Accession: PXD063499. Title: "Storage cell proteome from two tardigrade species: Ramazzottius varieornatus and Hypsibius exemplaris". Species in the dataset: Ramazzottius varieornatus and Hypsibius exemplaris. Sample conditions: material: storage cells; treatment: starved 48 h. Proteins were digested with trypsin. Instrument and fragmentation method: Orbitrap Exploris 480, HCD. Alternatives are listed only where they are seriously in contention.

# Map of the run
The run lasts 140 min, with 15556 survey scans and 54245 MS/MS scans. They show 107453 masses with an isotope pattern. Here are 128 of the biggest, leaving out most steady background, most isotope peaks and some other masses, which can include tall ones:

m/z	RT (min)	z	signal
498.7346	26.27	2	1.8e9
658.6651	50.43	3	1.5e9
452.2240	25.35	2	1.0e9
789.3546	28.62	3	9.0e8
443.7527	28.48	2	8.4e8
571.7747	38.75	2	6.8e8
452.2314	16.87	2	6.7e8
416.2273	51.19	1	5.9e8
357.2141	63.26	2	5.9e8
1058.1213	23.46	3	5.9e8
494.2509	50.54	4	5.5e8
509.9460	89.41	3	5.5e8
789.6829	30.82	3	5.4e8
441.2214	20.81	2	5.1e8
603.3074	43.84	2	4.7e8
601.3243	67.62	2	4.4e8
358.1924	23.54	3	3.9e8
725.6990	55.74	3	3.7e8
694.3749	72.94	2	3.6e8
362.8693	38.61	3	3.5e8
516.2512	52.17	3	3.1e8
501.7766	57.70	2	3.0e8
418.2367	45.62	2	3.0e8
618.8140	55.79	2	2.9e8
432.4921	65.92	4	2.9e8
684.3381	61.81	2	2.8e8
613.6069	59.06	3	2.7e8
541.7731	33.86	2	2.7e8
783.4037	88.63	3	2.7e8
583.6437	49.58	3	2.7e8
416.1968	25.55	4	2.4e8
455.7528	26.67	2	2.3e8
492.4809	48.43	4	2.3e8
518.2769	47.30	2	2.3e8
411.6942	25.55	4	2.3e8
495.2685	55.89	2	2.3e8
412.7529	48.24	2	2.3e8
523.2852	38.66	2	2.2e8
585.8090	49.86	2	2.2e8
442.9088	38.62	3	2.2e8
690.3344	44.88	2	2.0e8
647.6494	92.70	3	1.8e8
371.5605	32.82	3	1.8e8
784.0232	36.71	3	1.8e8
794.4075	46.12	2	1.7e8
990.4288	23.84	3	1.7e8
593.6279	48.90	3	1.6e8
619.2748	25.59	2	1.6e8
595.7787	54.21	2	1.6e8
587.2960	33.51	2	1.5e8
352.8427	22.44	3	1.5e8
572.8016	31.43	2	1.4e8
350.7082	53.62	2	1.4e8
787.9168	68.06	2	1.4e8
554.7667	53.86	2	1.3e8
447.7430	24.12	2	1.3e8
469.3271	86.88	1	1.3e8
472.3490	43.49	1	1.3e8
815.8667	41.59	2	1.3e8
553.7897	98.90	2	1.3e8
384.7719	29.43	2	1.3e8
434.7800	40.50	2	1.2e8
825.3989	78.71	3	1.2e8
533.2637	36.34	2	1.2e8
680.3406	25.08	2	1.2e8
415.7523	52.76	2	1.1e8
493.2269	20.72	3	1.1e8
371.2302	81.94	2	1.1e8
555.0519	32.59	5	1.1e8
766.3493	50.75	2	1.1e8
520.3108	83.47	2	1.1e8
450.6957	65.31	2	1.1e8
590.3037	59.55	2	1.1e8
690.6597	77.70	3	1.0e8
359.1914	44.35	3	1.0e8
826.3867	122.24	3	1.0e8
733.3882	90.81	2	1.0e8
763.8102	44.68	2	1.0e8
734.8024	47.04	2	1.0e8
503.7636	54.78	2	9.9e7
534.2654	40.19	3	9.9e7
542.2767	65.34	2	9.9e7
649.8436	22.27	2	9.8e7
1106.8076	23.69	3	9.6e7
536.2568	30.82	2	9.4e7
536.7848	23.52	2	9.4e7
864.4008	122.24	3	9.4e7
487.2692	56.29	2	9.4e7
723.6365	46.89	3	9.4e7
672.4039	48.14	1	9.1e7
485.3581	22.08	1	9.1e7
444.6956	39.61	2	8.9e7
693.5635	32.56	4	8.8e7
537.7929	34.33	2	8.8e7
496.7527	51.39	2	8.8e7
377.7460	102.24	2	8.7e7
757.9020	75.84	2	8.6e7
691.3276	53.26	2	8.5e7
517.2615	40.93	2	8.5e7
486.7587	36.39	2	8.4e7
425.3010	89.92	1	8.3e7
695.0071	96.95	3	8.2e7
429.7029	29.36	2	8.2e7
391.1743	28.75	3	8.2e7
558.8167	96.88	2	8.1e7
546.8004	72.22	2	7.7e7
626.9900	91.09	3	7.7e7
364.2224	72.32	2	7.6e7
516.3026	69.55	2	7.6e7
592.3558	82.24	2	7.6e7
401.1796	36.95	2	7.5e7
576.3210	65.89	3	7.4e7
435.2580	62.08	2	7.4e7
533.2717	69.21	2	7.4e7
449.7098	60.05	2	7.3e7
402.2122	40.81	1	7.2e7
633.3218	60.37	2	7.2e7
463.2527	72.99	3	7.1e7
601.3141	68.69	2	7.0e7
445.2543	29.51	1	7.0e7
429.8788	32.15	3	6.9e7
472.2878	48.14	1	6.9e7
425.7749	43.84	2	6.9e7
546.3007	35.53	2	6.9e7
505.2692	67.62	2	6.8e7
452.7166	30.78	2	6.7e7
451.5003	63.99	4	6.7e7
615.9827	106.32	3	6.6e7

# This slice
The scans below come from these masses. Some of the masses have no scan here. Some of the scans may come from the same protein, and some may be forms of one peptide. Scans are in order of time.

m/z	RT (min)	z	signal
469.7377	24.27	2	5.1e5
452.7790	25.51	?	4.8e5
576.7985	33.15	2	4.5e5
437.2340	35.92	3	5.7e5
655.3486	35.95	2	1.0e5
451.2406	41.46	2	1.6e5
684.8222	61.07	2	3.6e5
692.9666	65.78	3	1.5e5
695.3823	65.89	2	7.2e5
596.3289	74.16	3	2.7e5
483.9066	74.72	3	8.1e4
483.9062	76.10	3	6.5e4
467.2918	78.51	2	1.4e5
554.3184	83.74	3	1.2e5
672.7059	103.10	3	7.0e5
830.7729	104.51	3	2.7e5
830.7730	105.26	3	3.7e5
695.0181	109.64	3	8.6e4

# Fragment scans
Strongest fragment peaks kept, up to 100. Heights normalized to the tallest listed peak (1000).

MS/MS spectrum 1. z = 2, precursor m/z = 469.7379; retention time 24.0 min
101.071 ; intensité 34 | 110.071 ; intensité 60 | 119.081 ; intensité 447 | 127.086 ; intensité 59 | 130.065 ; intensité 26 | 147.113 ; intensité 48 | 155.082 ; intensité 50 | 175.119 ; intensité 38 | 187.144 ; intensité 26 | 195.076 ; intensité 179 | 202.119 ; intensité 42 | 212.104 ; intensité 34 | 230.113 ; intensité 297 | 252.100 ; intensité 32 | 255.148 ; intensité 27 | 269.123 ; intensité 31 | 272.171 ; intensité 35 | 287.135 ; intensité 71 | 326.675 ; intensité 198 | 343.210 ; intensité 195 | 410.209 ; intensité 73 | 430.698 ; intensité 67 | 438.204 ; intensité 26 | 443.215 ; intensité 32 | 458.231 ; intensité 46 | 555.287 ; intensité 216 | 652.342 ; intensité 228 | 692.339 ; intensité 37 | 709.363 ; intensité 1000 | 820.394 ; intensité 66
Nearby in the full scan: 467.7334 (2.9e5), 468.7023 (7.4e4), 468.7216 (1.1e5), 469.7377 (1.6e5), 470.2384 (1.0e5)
Annotation: y7 709.363; b2 230.113; y6 652.342; y5 555.287; y6 2+ 326.675; y3 343.210; y8-H2O 2+ 410.209; b3 287.135; y8-NH3 820.394; internal GP-CO 127.086; internal GP 155.082; y4 458.231; a2 202.119; y1 175.119; y7-NH3 692.339; y2 272.171; Q immonium 101.071; b2-H2O 212.104; b3-H2O 269.123; y2-NH3 255.148
Interpretation: TQGPPDAPR
Reliability: 99%

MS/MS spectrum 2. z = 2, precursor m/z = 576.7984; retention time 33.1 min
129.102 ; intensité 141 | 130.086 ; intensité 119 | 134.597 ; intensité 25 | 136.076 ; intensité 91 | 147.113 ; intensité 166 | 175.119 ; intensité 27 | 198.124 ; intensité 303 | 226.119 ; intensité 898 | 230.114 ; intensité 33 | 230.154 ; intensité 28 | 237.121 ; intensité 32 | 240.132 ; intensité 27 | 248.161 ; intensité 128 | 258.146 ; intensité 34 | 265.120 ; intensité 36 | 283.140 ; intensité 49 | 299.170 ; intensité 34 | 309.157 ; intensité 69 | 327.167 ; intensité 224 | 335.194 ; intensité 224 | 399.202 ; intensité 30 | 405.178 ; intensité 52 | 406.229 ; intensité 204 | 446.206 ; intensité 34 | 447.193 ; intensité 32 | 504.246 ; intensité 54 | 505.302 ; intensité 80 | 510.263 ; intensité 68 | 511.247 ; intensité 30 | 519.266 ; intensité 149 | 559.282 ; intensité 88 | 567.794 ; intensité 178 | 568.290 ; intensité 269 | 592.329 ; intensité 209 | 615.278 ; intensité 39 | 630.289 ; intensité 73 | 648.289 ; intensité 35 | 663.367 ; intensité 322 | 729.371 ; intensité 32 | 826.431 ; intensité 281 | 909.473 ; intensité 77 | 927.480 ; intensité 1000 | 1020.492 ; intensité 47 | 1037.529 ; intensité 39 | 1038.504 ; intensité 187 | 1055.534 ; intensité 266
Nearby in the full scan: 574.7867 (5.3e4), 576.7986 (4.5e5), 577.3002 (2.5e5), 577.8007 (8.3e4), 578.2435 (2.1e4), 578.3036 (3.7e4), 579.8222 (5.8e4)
Annotation: y9 927.480; b2 226.119; y7 663.367; a2 198.124; y8 826.431; prec-NH3 2+ 568.290; y10 1055.534; y3 335.194; b3 327.167; y6 592.329; y4 406.229; y10-NH3 1038.504; prec-H2O 2+ 567.794; y1 147.113; y10-H2O 2+ 519.266; y1-H2O 129.102; y2 248.161; y1-NH3 130.086; Y immonium 136.076; y5 505.302; y9-H2O 909.473; b6-H2O 630.289; b3-H2O 309.157; y10-H2O 1037.529; internal TY 265.120; b6 648.289; internal ASV 258.146; a3 299.170; internal QT 230.114; internal TY-CO 237.121; y2-H2O 230.154; internal ASV-H2O 240.132
Interpretation: PQTYASVASTK
Reliability: 99%

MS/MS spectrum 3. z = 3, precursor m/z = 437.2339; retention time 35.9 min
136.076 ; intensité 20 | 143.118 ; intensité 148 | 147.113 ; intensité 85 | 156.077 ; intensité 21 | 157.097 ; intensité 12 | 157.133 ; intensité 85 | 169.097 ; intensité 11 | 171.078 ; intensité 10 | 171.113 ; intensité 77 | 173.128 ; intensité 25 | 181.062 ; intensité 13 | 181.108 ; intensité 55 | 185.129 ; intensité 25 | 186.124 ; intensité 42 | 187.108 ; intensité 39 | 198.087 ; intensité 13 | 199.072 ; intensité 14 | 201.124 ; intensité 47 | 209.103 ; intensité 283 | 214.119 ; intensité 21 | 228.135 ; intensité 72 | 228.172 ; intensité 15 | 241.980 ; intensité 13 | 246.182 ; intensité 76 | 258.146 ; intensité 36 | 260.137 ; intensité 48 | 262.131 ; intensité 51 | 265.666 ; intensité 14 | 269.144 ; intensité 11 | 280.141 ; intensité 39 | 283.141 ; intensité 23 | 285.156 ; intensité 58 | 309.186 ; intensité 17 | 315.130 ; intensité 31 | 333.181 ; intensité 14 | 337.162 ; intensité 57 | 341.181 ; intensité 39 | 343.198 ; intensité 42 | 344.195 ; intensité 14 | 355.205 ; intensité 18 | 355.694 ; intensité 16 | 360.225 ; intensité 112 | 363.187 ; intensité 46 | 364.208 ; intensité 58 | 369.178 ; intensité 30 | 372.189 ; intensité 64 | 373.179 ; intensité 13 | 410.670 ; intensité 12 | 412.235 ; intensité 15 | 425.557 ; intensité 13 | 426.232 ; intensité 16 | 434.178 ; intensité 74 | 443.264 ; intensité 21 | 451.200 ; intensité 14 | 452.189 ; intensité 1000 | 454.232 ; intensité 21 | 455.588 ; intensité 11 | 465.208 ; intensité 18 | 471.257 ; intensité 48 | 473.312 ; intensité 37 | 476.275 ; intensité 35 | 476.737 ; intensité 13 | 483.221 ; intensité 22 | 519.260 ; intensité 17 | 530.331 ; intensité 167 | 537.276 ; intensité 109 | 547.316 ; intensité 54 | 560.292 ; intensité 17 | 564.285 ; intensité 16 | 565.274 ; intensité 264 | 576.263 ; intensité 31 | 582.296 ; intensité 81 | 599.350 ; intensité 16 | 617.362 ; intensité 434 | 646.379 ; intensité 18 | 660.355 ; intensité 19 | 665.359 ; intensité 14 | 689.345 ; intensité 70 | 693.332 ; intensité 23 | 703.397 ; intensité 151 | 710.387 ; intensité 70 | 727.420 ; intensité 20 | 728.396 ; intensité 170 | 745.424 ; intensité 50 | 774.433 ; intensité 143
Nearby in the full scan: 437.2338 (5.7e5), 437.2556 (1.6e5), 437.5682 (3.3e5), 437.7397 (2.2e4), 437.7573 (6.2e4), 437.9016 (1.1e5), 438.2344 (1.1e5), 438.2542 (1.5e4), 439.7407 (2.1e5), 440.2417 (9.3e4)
Annotation: b5 452.189; y6 617.362; b2 209.103; b6 565.274; y7-NH3 728.396; y5 530.331; internal GI-CO 143.118; y3 360.225; a6 537.276; y1 147.113; b12 2+ 582.296; internal GI 171.113; y2 246.182; b5-H2O 434.178; internal IN 228.135; internal SGIN 372.189; y7-H2O 2+ 364.208; internal GIN 285.156; b4 337.162; a2 181.108; b3-H2O 262.131; y7 745.424; internal NV-CO 186.124; y3-NH3 343.198; b3 280.141; y4 473.312; internal SGI 258.146; internal AAGD 315.130; b7 693.332; b6 2+ 283.141; internal NV 214.119; y6 2+ 309.186; y6-H2O 599.350; y2-H2O 228.172; y5 2+ 265.666
Interpretation: HAAGDIQSGINVK
Reliability: 99%

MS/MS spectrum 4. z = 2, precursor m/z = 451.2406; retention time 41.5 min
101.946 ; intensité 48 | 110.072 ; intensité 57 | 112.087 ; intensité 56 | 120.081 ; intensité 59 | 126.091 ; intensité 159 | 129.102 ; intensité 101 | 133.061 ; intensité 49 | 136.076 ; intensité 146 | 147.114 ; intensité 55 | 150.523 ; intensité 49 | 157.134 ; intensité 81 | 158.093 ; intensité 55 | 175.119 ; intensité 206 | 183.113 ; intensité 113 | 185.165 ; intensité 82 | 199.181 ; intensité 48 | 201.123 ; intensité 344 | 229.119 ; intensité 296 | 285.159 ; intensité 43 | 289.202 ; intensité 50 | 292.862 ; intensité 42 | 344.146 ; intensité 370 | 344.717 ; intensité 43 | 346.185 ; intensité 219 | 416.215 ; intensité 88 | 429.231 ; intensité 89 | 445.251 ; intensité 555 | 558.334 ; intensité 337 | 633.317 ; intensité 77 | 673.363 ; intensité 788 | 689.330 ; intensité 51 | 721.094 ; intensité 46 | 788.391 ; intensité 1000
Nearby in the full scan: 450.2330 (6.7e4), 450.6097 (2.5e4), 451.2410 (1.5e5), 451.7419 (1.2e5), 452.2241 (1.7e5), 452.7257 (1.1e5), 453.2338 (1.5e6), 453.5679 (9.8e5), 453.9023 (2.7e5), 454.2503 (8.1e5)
Annotation: y7 788.391; y6 673.363; y4 445.251; b3 344.146; a2 201.123; y5 558.334; b2 229.119; y3 346.185; y1 175.119; R-NH3 immonium 112.087; y1-NH3 158.093
Interpretation: IDDIVNGR
Reliability: 99%

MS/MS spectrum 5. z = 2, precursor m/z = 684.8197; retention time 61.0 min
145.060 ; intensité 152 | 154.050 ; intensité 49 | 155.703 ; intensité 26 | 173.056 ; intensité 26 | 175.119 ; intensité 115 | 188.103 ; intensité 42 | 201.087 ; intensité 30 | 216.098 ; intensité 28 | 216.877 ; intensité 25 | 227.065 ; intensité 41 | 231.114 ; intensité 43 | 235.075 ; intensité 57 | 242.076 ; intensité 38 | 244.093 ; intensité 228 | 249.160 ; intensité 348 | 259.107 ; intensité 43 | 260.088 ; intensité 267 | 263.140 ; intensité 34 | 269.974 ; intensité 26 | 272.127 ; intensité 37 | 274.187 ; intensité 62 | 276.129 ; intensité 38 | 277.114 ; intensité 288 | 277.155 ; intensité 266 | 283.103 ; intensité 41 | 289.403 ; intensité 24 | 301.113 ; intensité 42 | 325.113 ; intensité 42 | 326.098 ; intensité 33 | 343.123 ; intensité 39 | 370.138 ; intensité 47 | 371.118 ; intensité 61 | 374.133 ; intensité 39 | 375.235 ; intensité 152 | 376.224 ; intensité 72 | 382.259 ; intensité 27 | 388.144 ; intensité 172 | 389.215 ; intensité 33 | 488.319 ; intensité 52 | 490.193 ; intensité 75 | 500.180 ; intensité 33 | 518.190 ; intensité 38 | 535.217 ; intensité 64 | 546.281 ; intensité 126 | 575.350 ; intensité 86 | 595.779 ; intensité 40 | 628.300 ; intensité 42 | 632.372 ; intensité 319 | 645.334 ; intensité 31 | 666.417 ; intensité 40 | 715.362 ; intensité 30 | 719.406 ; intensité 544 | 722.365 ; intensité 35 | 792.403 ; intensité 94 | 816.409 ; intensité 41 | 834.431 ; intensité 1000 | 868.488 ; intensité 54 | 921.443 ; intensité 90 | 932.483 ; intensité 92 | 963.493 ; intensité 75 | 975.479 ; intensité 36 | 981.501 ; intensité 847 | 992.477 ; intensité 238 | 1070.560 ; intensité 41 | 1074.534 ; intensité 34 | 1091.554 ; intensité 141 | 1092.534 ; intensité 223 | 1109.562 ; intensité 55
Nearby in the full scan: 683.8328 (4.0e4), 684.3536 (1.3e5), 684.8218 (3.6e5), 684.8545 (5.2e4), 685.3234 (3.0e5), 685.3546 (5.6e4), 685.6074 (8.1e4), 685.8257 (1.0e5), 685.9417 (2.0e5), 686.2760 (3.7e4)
Annotation: y8 834.431; y9 981.501; y7 719.406; y6 632.372; b3 260.088; internal DQ 244.093; y10-NH3 1092.534; b4 388.144; y3 375.235; b2 145.060; y10-H2O 1091.554; y10-H2O 2+ 546.281; y1 175.119; y5 575.350; y9-H2O 963.493; b5 535.217; y2 274.187; b4-NH3 371.118; y10 1109.562; y4 488.319; b4-H2O 370.138; internal GDQ 301.113; b3-H2O 242.076; b5-NH3 518.190; internal DQ-CO 216.098; internal GD 173.056
Interpretation: SGDQFDSGSLTVR
Reliability: 90%

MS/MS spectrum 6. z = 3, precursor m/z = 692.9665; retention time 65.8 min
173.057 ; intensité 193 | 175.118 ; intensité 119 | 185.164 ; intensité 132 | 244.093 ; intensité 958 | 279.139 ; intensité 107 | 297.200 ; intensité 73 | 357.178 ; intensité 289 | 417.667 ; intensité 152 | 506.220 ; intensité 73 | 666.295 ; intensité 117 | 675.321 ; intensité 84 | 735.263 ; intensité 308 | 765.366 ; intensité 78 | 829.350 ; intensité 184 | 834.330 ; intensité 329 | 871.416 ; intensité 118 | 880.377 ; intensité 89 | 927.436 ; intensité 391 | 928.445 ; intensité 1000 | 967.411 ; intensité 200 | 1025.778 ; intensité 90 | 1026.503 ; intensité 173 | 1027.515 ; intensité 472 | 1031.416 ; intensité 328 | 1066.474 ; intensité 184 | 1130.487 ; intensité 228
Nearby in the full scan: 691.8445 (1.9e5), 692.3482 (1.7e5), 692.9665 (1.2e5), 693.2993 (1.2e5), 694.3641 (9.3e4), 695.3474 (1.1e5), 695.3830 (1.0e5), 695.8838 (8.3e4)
Annotation: b7 834.330; y8 1031.416; b6 735.263; y9 1130.487; y8-CH4SO 967.411; y6 829.350; y1 175.118; y5 666.295; y7-CH4SO 880.377
Interpretation: TDM[Oxidation]ENQVIVSDYTQM[Oxidation]DR
Reliability: 90%

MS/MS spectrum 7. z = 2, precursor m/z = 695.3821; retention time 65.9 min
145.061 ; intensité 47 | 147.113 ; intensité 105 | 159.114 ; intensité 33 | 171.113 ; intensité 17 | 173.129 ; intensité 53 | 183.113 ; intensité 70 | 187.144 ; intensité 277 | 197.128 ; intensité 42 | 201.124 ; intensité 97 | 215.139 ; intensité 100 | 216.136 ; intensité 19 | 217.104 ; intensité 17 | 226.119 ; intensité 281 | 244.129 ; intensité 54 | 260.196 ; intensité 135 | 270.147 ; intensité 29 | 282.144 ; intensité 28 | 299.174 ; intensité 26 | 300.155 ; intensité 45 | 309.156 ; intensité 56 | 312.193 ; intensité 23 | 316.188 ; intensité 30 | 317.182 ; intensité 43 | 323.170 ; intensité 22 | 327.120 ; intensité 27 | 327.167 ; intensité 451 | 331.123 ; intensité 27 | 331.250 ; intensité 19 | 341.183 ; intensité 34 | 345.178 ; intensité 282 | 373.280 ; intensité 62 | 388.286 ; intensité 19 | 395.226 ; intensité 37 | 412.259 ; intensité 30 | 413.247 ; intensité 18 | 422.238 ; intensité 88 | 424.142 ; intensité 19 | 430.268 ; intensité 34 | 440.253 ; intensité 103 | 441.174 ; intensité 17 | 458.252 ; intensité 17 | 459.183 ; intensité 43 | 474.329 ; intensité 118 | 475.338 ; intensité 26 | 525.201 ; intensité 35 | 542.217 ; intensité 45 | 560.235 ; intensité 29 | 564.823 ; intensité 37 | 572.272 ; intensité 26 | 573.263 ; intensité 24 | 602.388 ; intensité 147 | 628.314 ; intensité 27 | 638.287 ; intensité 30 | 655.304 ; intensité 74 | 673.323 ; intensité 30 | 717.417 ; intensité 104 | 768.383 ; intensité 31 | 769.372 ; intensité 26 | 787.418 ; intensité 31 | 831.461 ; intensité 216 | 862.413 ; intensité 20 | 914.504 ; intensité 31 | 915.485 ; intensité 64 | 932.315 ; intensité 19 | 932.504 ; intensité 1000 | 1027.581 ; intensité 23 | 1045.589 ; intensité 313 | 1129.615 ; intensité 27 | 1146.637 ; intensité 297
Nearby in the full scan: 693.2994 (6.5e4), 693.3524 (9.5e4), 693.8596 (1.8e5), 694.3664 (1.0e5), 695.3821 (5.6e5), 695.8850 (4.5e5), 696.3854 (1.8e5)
Annotation: y9 932.504; b4-H2O 327.167; y10 1045.589; y11 1146.637; b4 345.178; b3-H2O 226.119; internal TI-CO 187.144; y8 831.461; y6 602.388; y2 260.196; y4 474.329; y1 147.113; y7 717.417; b5-H2O 440.253; internal TI 215.139; internal VT 201.124; internal VT-H2O 183.113; y9-NH3 915.485; y3 373.280; b3 244.129; internal VT-CO 173.129; b2 145.061; a4 317.182; internal TI-H2O 197.128; y11-H2O 2+ 564.823; y9-H2O 914.504; internal TIT 316.188; y11-NH3 1129.615; internal TND 331.123; y10-H2O 1027.581; a3 216.136
Interpretation: GSVTITNDGATILK
Reliability: 99%

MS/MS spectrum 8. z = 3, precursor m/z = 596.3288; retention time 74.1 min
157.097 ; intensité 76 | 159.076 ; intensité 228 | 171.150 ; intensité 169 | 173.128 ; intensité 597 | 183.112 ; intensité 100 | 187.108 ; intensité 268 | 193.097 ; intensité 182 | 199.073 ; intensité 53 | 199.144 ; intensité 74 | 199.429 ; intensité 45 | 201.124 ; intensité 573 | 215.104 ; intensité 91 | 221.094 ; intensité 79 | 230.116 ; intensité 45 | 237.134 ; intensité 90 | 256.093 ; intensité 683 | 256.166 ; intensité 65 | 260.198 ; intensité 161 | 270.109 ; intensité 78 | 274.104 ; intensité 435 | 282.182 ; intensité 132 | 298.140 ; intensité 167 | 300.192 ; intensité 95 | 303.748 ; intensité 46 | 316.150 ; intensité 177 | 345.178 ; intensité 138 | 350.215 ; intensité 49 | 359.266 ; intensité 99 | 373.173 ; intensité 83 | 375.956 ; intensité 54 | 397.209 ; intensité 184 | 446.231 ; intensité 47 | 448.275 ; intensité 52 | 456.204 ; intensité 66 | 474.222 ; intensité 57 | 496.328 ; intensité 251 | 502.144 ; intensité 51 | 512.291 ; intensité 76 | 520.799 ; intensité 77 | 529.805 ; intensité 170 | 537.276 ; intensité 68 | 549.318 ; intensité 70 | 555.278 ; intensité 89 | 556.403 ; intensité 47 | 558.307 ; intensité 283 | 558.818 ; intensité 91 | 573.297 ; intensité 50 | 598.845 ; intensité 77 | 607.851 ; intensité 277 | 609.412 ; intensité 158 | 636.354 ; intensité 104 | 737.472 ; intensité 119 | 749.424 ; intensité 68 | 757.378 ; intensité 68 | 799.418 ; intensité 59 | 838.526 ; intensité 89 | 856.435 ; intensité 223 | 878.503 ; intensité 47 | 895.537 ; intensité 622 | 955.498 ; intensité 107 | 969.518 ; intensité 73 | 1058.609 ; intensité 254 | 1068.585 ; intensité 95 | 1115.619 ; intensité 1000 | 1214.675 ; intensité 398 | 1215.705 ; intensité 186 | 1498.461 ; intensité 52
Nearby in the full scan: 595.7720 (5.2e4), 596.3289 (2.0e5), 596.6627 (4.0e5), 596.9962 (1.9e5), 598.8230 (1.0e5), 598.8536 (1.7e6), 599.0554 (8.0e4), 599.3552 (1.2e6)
Annotation: y10 1115.619; b3-H2O 256.093; y8 895.537; internal VT-CO 173.128; internal VT 201.124; b3 274.104; y11 1214.675; y10 2+ 558.307; y11 2+ 607.851; internal DV-CO 187.108; y9 1058.609; y4 496.328; b2 159.076; internal GY-CO 193.097; internal TDV 316.150; y9 2+ 529.805; internal VV-CO 171.150; internal TDV-H2O 298.140; y2 260.198; y5 609.412; a4 345.178; internal VTV-H2O 282.182; y6 737.472; internal VT-H2O 183.112; y3 359.266; internal VTV 300.192; internal DV 215.104; internal HV 237.134; y7 838.526; b6-H2O 555.278; b4 373.173; internal GY 221.094; y9-H2O 2+ 520.799; y11-H2O 2+ 598.845; internal VG 157.097; internal VV 199.144; y10-H2O 2+ 549.318; b5-H2O 456.204; internal VVG 256.166; b5 474.222; y8 2+ 448.275; b6 573.297; y8-NH3 878.503; internal TQ 230.116
Interpretation: GTDVTVVGYGTQIHVLK
Reliability: 99%

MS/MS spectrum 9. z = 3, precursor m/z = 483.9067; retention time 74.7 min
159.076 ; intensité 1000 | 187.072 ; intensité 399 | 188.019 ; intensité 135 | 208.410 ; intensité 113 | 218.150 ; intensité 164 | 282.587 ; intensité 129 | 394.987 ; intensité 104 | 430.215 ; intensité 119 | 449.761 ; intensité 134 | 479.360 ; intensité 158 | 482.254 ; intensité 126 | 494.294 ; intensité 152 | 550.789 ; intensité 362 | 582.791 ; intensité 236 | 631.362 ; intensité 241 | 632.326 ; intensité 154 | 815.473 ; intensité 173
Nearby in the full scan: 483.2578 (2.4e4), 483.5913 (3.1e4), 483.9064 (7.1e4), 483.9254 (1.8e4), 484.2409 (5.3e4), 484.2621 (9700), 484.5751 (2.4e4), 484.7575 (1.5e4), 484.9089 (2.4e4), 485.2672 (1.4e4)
Annotation: a2 159.076; b2 187.072; y10-CH4SO 2+ 550.789; y5 631.362; y10 2+ 582.791; y7 815.473; y2 218.150; y11 2+ 632.326; y4 494.294
Interpretation: DAVSDM[Oxidation]ALHYLAK
Reliability: 99%

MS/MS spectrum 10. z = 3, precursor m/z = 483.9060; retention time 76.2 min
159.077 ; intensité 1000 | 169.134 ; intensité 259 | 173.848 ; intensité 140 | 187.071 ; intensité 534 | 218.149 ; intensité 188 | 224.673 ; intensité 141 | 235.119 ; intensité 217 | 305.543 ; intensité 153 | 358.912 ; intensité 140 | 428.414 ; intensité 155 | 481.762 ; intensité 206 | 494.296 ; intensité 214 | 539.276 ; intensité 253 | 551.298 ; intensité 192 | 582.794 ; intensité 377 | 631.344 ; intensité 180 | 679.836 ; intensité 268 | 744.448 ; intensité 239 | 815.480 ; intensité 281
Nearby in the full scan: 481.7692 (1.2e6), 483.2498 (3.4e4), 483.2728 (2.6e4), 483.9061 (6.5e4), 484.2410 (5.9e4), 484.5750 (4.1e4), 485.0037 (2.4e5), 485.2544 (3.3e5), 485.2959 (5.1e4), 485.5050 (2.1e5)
The same precursor as scan 9. The peaks in common include that scan's b2, y2, y4, y7 and y10 2+.
Annotation: a2 159.077; b2 187.071; y10 2+ 582.794; y7 815.480; y9 2+ 539.276; y6 744.448; y4 494.296; y8 2+ 481.762; y2 218.149; y5 631.344
Interpretation: DAVSDM[Oxidation]ALHYLAK
Reliability: 99%

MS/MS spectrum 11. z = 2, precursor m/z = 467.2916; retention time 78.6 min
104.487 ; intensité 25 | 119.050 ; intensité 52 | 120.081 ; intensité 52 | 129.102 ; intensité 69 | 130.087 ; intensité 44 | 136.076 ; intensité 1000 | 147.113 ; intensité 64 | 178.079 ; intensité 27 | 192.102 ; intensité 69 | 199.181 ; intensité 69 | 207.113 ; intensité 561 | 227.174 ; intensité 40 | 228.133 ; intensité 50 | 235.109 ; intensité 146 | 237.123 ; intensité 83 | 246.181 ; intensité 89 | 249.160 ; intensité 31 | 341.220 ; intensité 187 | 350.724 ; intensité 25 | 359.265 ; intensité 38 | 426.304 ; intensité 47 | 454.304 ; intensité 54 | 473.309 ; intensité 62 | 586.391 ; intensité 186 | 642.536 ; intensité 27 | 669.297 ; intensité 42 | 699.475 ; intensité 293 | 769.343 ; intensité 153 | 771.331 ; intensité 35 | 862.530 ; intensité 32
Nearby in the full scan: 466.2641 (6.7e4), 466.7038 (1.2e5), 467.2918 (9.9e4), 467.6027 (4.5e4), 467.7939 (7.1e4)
Annotation: Y immonium 136.076; a2 207.113; y6 699.475; internal LLN 341.220; y5 586.391; b2 235.109; y2 246.181; internal LL-CO 199.181; y1-H2O 129.102; y1 147.113; y4 473.309; internal LLNI 454.304; internal LN 228.133; y1-NH3 130.087; internal LL 227.174; y3 359.265; y7 862.530
Interpretation: AYLLNIVK
Reliability: 90%
Next best: AYILNLVK - 10%

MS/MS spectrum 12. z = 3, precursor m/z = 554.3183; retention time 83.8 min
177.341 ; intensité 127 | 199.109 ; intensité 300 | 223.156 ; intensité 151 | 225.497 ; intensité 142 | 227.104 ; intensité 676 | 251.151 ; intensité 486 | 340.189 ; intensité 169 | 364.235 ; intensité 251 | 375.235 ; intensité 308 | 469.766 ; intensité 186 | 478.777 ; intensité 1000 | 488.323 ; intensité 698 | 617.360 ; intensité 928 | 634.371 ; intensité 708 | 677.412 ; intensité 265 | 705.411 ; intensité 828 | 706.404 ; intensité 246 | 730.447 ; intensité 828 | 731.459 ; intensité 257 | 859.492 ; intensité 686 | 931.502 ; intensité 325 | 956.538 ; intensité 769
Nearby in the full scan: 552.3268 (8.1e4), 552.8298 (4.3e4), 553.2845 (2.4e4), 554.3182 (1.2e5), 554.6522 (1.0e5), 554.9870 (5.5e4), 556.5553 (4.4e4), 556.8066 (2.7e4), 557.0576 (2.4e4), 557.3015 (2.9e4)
Annotation: y8 2+ 478.777; y5 617.360; b8 705.411; y6 730.447; y8 956.538; b7 634.371; y4 488.323; y7 859.492; internal PE 227.104; b2 251.151; b10 931.502; y3 375.235; internal PE-CO 199.109; a8 677.412; b3 364.235; y8-H2O 2+ 469.766; internal PEI 340.189; a2 223.156
Interpretation: HLIVGGGAPEIELSLR
Reliability: 50%
Next best: HLIVGGGAPEIELSIR - 50%

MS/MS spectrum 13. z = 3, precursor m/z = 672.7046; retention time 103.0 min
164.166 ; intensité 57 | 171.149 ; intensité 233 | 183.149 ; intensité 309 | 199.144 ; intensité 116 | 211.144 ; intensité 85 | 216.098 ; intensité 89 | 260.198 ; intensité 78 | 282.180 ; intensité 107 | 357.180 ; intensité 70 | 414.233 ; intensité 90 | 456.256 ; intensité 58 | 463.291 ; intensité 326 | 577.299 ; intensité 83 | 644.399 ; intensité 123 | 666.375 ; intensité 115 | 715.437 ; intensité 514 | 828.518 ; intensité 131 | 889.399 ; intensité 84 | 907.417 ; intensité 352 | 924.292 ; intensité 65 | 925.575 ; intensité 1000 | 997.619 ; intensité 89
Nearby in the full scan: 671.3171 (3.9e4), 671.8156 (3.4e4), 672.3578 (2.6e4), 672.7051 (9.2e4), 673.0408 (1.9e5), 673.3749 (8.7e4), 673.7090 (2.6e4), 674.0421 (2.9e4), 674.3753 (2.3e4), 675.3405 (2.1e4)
Annotation: y9 925.575; y7 715.437; b8 907.417; y9 2+ 463.291; internal PI-CO 183.149; a2 171.149; y8 828.518; y6 644.399; b2 199.144; internal LAP 282.180; b4 414.233; internal SQ 216.098; internal PI 211.144; b8-H2O 889.399; b5 577.299; y2 260.198; internal DQL 357.180
Interpretation: VVSQYSDQLAPIAVDAVLK
Reliability: 99%

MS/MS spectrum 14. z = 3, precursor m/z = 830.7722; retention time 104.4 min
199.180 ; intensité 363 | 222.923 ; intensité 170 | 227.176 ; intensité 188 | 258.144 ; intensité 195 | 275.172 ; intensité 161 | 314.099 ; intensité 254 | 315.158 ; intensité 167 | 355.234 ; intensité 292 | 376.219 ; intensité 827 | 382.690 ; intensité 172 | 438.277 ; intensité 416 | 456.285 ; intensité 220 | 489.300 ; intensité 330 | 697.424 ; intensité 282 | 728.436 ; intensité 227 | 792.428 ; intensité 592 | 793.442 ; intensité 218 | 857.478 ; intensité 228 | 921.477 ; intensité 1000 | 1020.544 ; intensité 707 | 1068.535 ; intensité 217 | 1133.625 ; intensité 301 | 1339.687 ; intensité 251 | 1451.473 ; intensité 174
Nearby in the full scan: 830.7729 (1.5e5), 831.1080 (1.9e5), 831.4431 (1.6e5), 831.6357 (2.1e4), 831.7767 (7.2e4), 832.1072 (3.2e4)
Annotation: y8 921.477; y3 376.219; y9 1020.544; y7 792.428; b4-H2O 438.277; a2 199.180; y4 489.300; y10 1133.625; b3 355.234; b7 697.424; b13-H2O 1339.687; y8-CH4SO 857.478; b4 456.285; y20 2+ 1068.535; y2-NH3 258.144; b2 227.176; y2 275.172
Interpretation: IIQTLGATVDESELVEGM[Oxidation]VLTQK
Reliability: 99%

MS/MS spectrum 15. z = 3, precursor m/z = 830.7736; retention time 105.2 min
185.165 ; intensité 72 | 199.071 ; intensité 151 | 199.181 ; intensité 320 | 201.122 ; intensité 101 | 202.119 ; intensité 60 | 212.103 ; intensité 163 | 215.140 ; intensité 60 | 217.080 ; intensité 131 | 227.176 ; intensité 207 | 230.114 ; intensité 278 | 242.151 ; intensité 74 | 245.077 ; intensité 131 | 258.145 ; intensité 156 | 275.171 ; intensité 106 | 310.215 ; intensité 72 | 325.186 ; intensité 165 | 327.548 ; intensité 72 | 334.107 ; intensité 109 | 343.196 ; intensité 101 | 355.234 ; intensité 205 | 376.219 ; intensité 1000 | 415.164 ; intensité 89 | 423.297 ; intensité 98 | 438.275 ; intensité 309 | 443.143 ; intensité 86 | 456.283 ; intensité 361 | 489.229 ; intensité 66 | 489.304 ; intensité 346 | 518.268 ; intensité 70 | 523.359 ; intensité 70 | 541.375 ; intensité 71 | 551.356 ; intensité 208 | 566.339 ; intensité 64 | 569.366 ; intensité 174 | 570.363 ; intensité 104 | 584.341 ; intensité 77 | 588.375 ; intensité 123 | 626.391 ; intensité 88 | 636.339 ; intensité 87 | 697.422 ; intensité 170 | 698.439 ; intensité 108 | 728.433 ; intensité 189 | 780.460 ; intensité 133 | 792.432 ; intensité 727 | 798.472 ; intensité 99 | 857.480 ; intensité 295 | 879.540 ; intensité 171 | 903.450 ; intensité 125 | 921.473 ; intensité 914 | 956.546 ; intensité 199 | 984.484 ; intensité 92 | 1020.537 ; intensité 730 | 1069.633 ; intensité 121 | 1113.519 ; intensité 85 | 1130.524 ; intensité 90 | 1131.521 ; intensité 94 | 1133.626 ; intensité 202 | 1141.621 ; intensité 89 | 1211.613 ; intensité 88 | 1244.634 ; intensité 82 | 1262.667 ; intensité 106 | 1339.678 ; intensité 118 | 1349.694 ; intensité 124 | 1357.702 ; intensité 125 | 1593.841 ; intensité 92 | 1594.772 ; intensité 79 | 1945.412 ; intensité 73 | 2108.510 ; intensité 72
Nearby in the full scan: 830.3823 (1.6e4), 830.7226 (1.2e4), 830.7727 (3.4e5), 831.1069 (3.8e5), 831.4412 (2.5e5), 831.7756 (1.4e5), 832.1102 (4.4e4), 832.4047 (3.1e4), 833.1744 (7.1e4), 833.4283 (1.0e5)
The same precursor as scan 14. The peaks in common include scan 14's b7, y2, y3, y4, y7, y8, y9 and y10.
Annotation: y3 376.219; y8 921.473; y9 1020.537; y7 792.432; b4 456.283; y4 489.304; a2 199.181; b4-H2O 438.275; internal QT 230.114; b5-H2O 551.356; b2 227.176; b3 355.234; y10 1133.626; y9-CH4SO 956.546; y7-CH4SO 728.433; b5 569.366; b9-H2O 879.540; b7 697.422; internal IQT-H2O 325.186; internal QT-H2O 212.103; y2-NH3 258.145; internal ES-H2O 199.071; b8-H2O 780.460; internal ES 217.080; internal DE 245.077; b13 1357.702; y12 1349.694; y5 588.375; y10-CH4SO 1069.633; b13-H2O 1339.678; internal EGM[Oxidation] 334.107; y11 1262.667; y2 275.171; y5-H2O 570.363; internal IQT 343.196; internal TV 201.122; b8 798.472; b11 1141.621; b12-NH3 1211.613; b6 626.391; internal IQ 242.151; a5 541.375; internal QT-CO 202.119; internal TL 215.140
Interpretation: IIQTLGATVDESELVEGM[Oxidation]VLTQK
Reliability: 99%

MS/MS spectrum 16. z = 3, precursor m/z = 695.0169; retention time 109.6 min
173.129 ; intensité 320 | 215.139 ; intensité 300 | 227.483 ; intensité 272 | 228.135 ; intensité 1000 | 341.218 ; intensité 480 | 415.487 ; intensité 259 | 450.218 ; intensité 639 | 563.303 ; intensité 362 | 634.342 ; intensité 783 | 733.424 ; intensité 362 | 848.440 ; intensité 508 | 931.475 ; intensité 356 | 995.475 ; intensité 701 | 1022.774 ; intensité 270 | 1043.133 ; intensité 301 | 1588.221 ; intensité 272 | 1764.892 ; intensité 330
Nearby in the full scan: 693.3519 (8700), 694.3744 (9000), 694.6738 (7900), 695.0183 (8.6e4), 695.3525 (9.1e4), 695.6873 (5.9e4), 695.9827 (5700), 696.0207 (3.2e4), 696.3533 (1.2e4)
Annotation: b2 228.135; y6 634.342; y9 995.475; y4 450.218; y8 848.440; b3 341.218; y5 563.303; y9-CH4SO 931.475
Interpretation: LNLFQSINSAM[Oxidation]DVALSTDK
Reliability: 90%

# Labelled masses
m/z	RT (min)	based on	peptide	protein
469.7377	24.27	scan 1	TQGPPDAPR	T-complex protein 1 subunit delta (A0A1D1ULC8)
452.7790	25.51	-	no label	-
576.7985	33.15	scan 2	PQTYASVASTK	T-complex protein 1 subunit delta (A0A1D1ULC8)
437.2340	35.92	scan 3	HAAGDIQSGINVK	T-complex protein 1 subunit delta (A0A1D1ULC8)
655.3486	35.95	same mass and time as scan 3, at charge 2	HAAGDIQSGINVK	T-complex protein 1 subunit delta (A0A1D1ULC8)
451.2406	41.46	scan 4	IDDIVNGR	T-complex protein 1 subunit delta (A0A1D1ULC8)
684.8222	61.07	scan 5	SGDQFDSGSLTVR	2-oxoisovalerate dehydrogenase subunit beta, mitochondrial (A0A1D1USZ4)
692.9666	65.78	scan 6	TDM[Oxidation]ENQVIVSDYTQM[Oxidation]DR	T-complex protein 1 subunit delta (A0A1D1ULC8)
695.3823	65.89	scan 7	GSVTITNDGATILK	T-complex protein 1 subunit delta (A0A1D1ULC8)
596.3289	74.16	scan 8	GTDVTVVGYGTQIHVLK	2-oxoisovalerate dehydrogenase subunit beta, mitochondrial (A0A1D1USZ4)
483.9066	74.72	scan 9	DAVSDM[Oxidation]ALHYLAK	T-complex protein 1 subunit delta (A0A1D1ULC8)
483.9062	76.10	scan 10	DAVSDM[Oxidation]ALHYLAK	T-complex protein 1 subunit delta (A0A1D1ULC8)
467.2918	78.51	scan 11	AYLLNIVK	T-complex protein 1 subunit delta (A0A1D1ULC8)
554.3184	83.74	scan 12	HLIVGGGAPEIELSLR (I or L uncertain)	T-complex protein 1 subunit delta (A0A1D1ULC8)
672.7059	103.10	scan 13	VVSQYSDQLAPIAVDAVLK	T-complex protein 1 subunit delta (A0A1D1ULC8)
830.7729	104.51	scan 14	IIQTLGATVDESELVEGM[Oxidation]VLTQK	T-complex protein 1 subunit delta (A0A1D1ULC8)
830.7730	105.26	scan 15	IIQTLGATVDESELVEGM[Oxidation]VLTQK	T-complex protein 1 subunit delta (A0A1D1ULC8)
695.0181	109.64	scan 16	LNLFQSINSAM[Oxidation]DVALSTDK	2-oxoisovalerate dehydrogenase subunit beta, mitochondrial (A0A1D1USZ4)

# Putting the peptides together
- Scans 1, 2, 3, 4, 6, 7, 9, 10, 11, 12, 13, 14 and 15: 11 peptides of T-complex protein 1 subunit delta (RvY_01149-1, A0A1D1ULC8). These scans cover residues 7-17, 62-75, 171-189, 206-237, 256-272, 279-286, 305-317, 417-432, 481-493 and 529-536 of its 537 residues.
- Scans 5, 8 and 16: 3 peptides of 2-oxoisovalerate dehydrogenase subunit beta, mitochondrial (RvY_03861-1, A0A1D1USZ4). These scans cover residues 42-60, 142-154 and 240-256 of its 363 residues.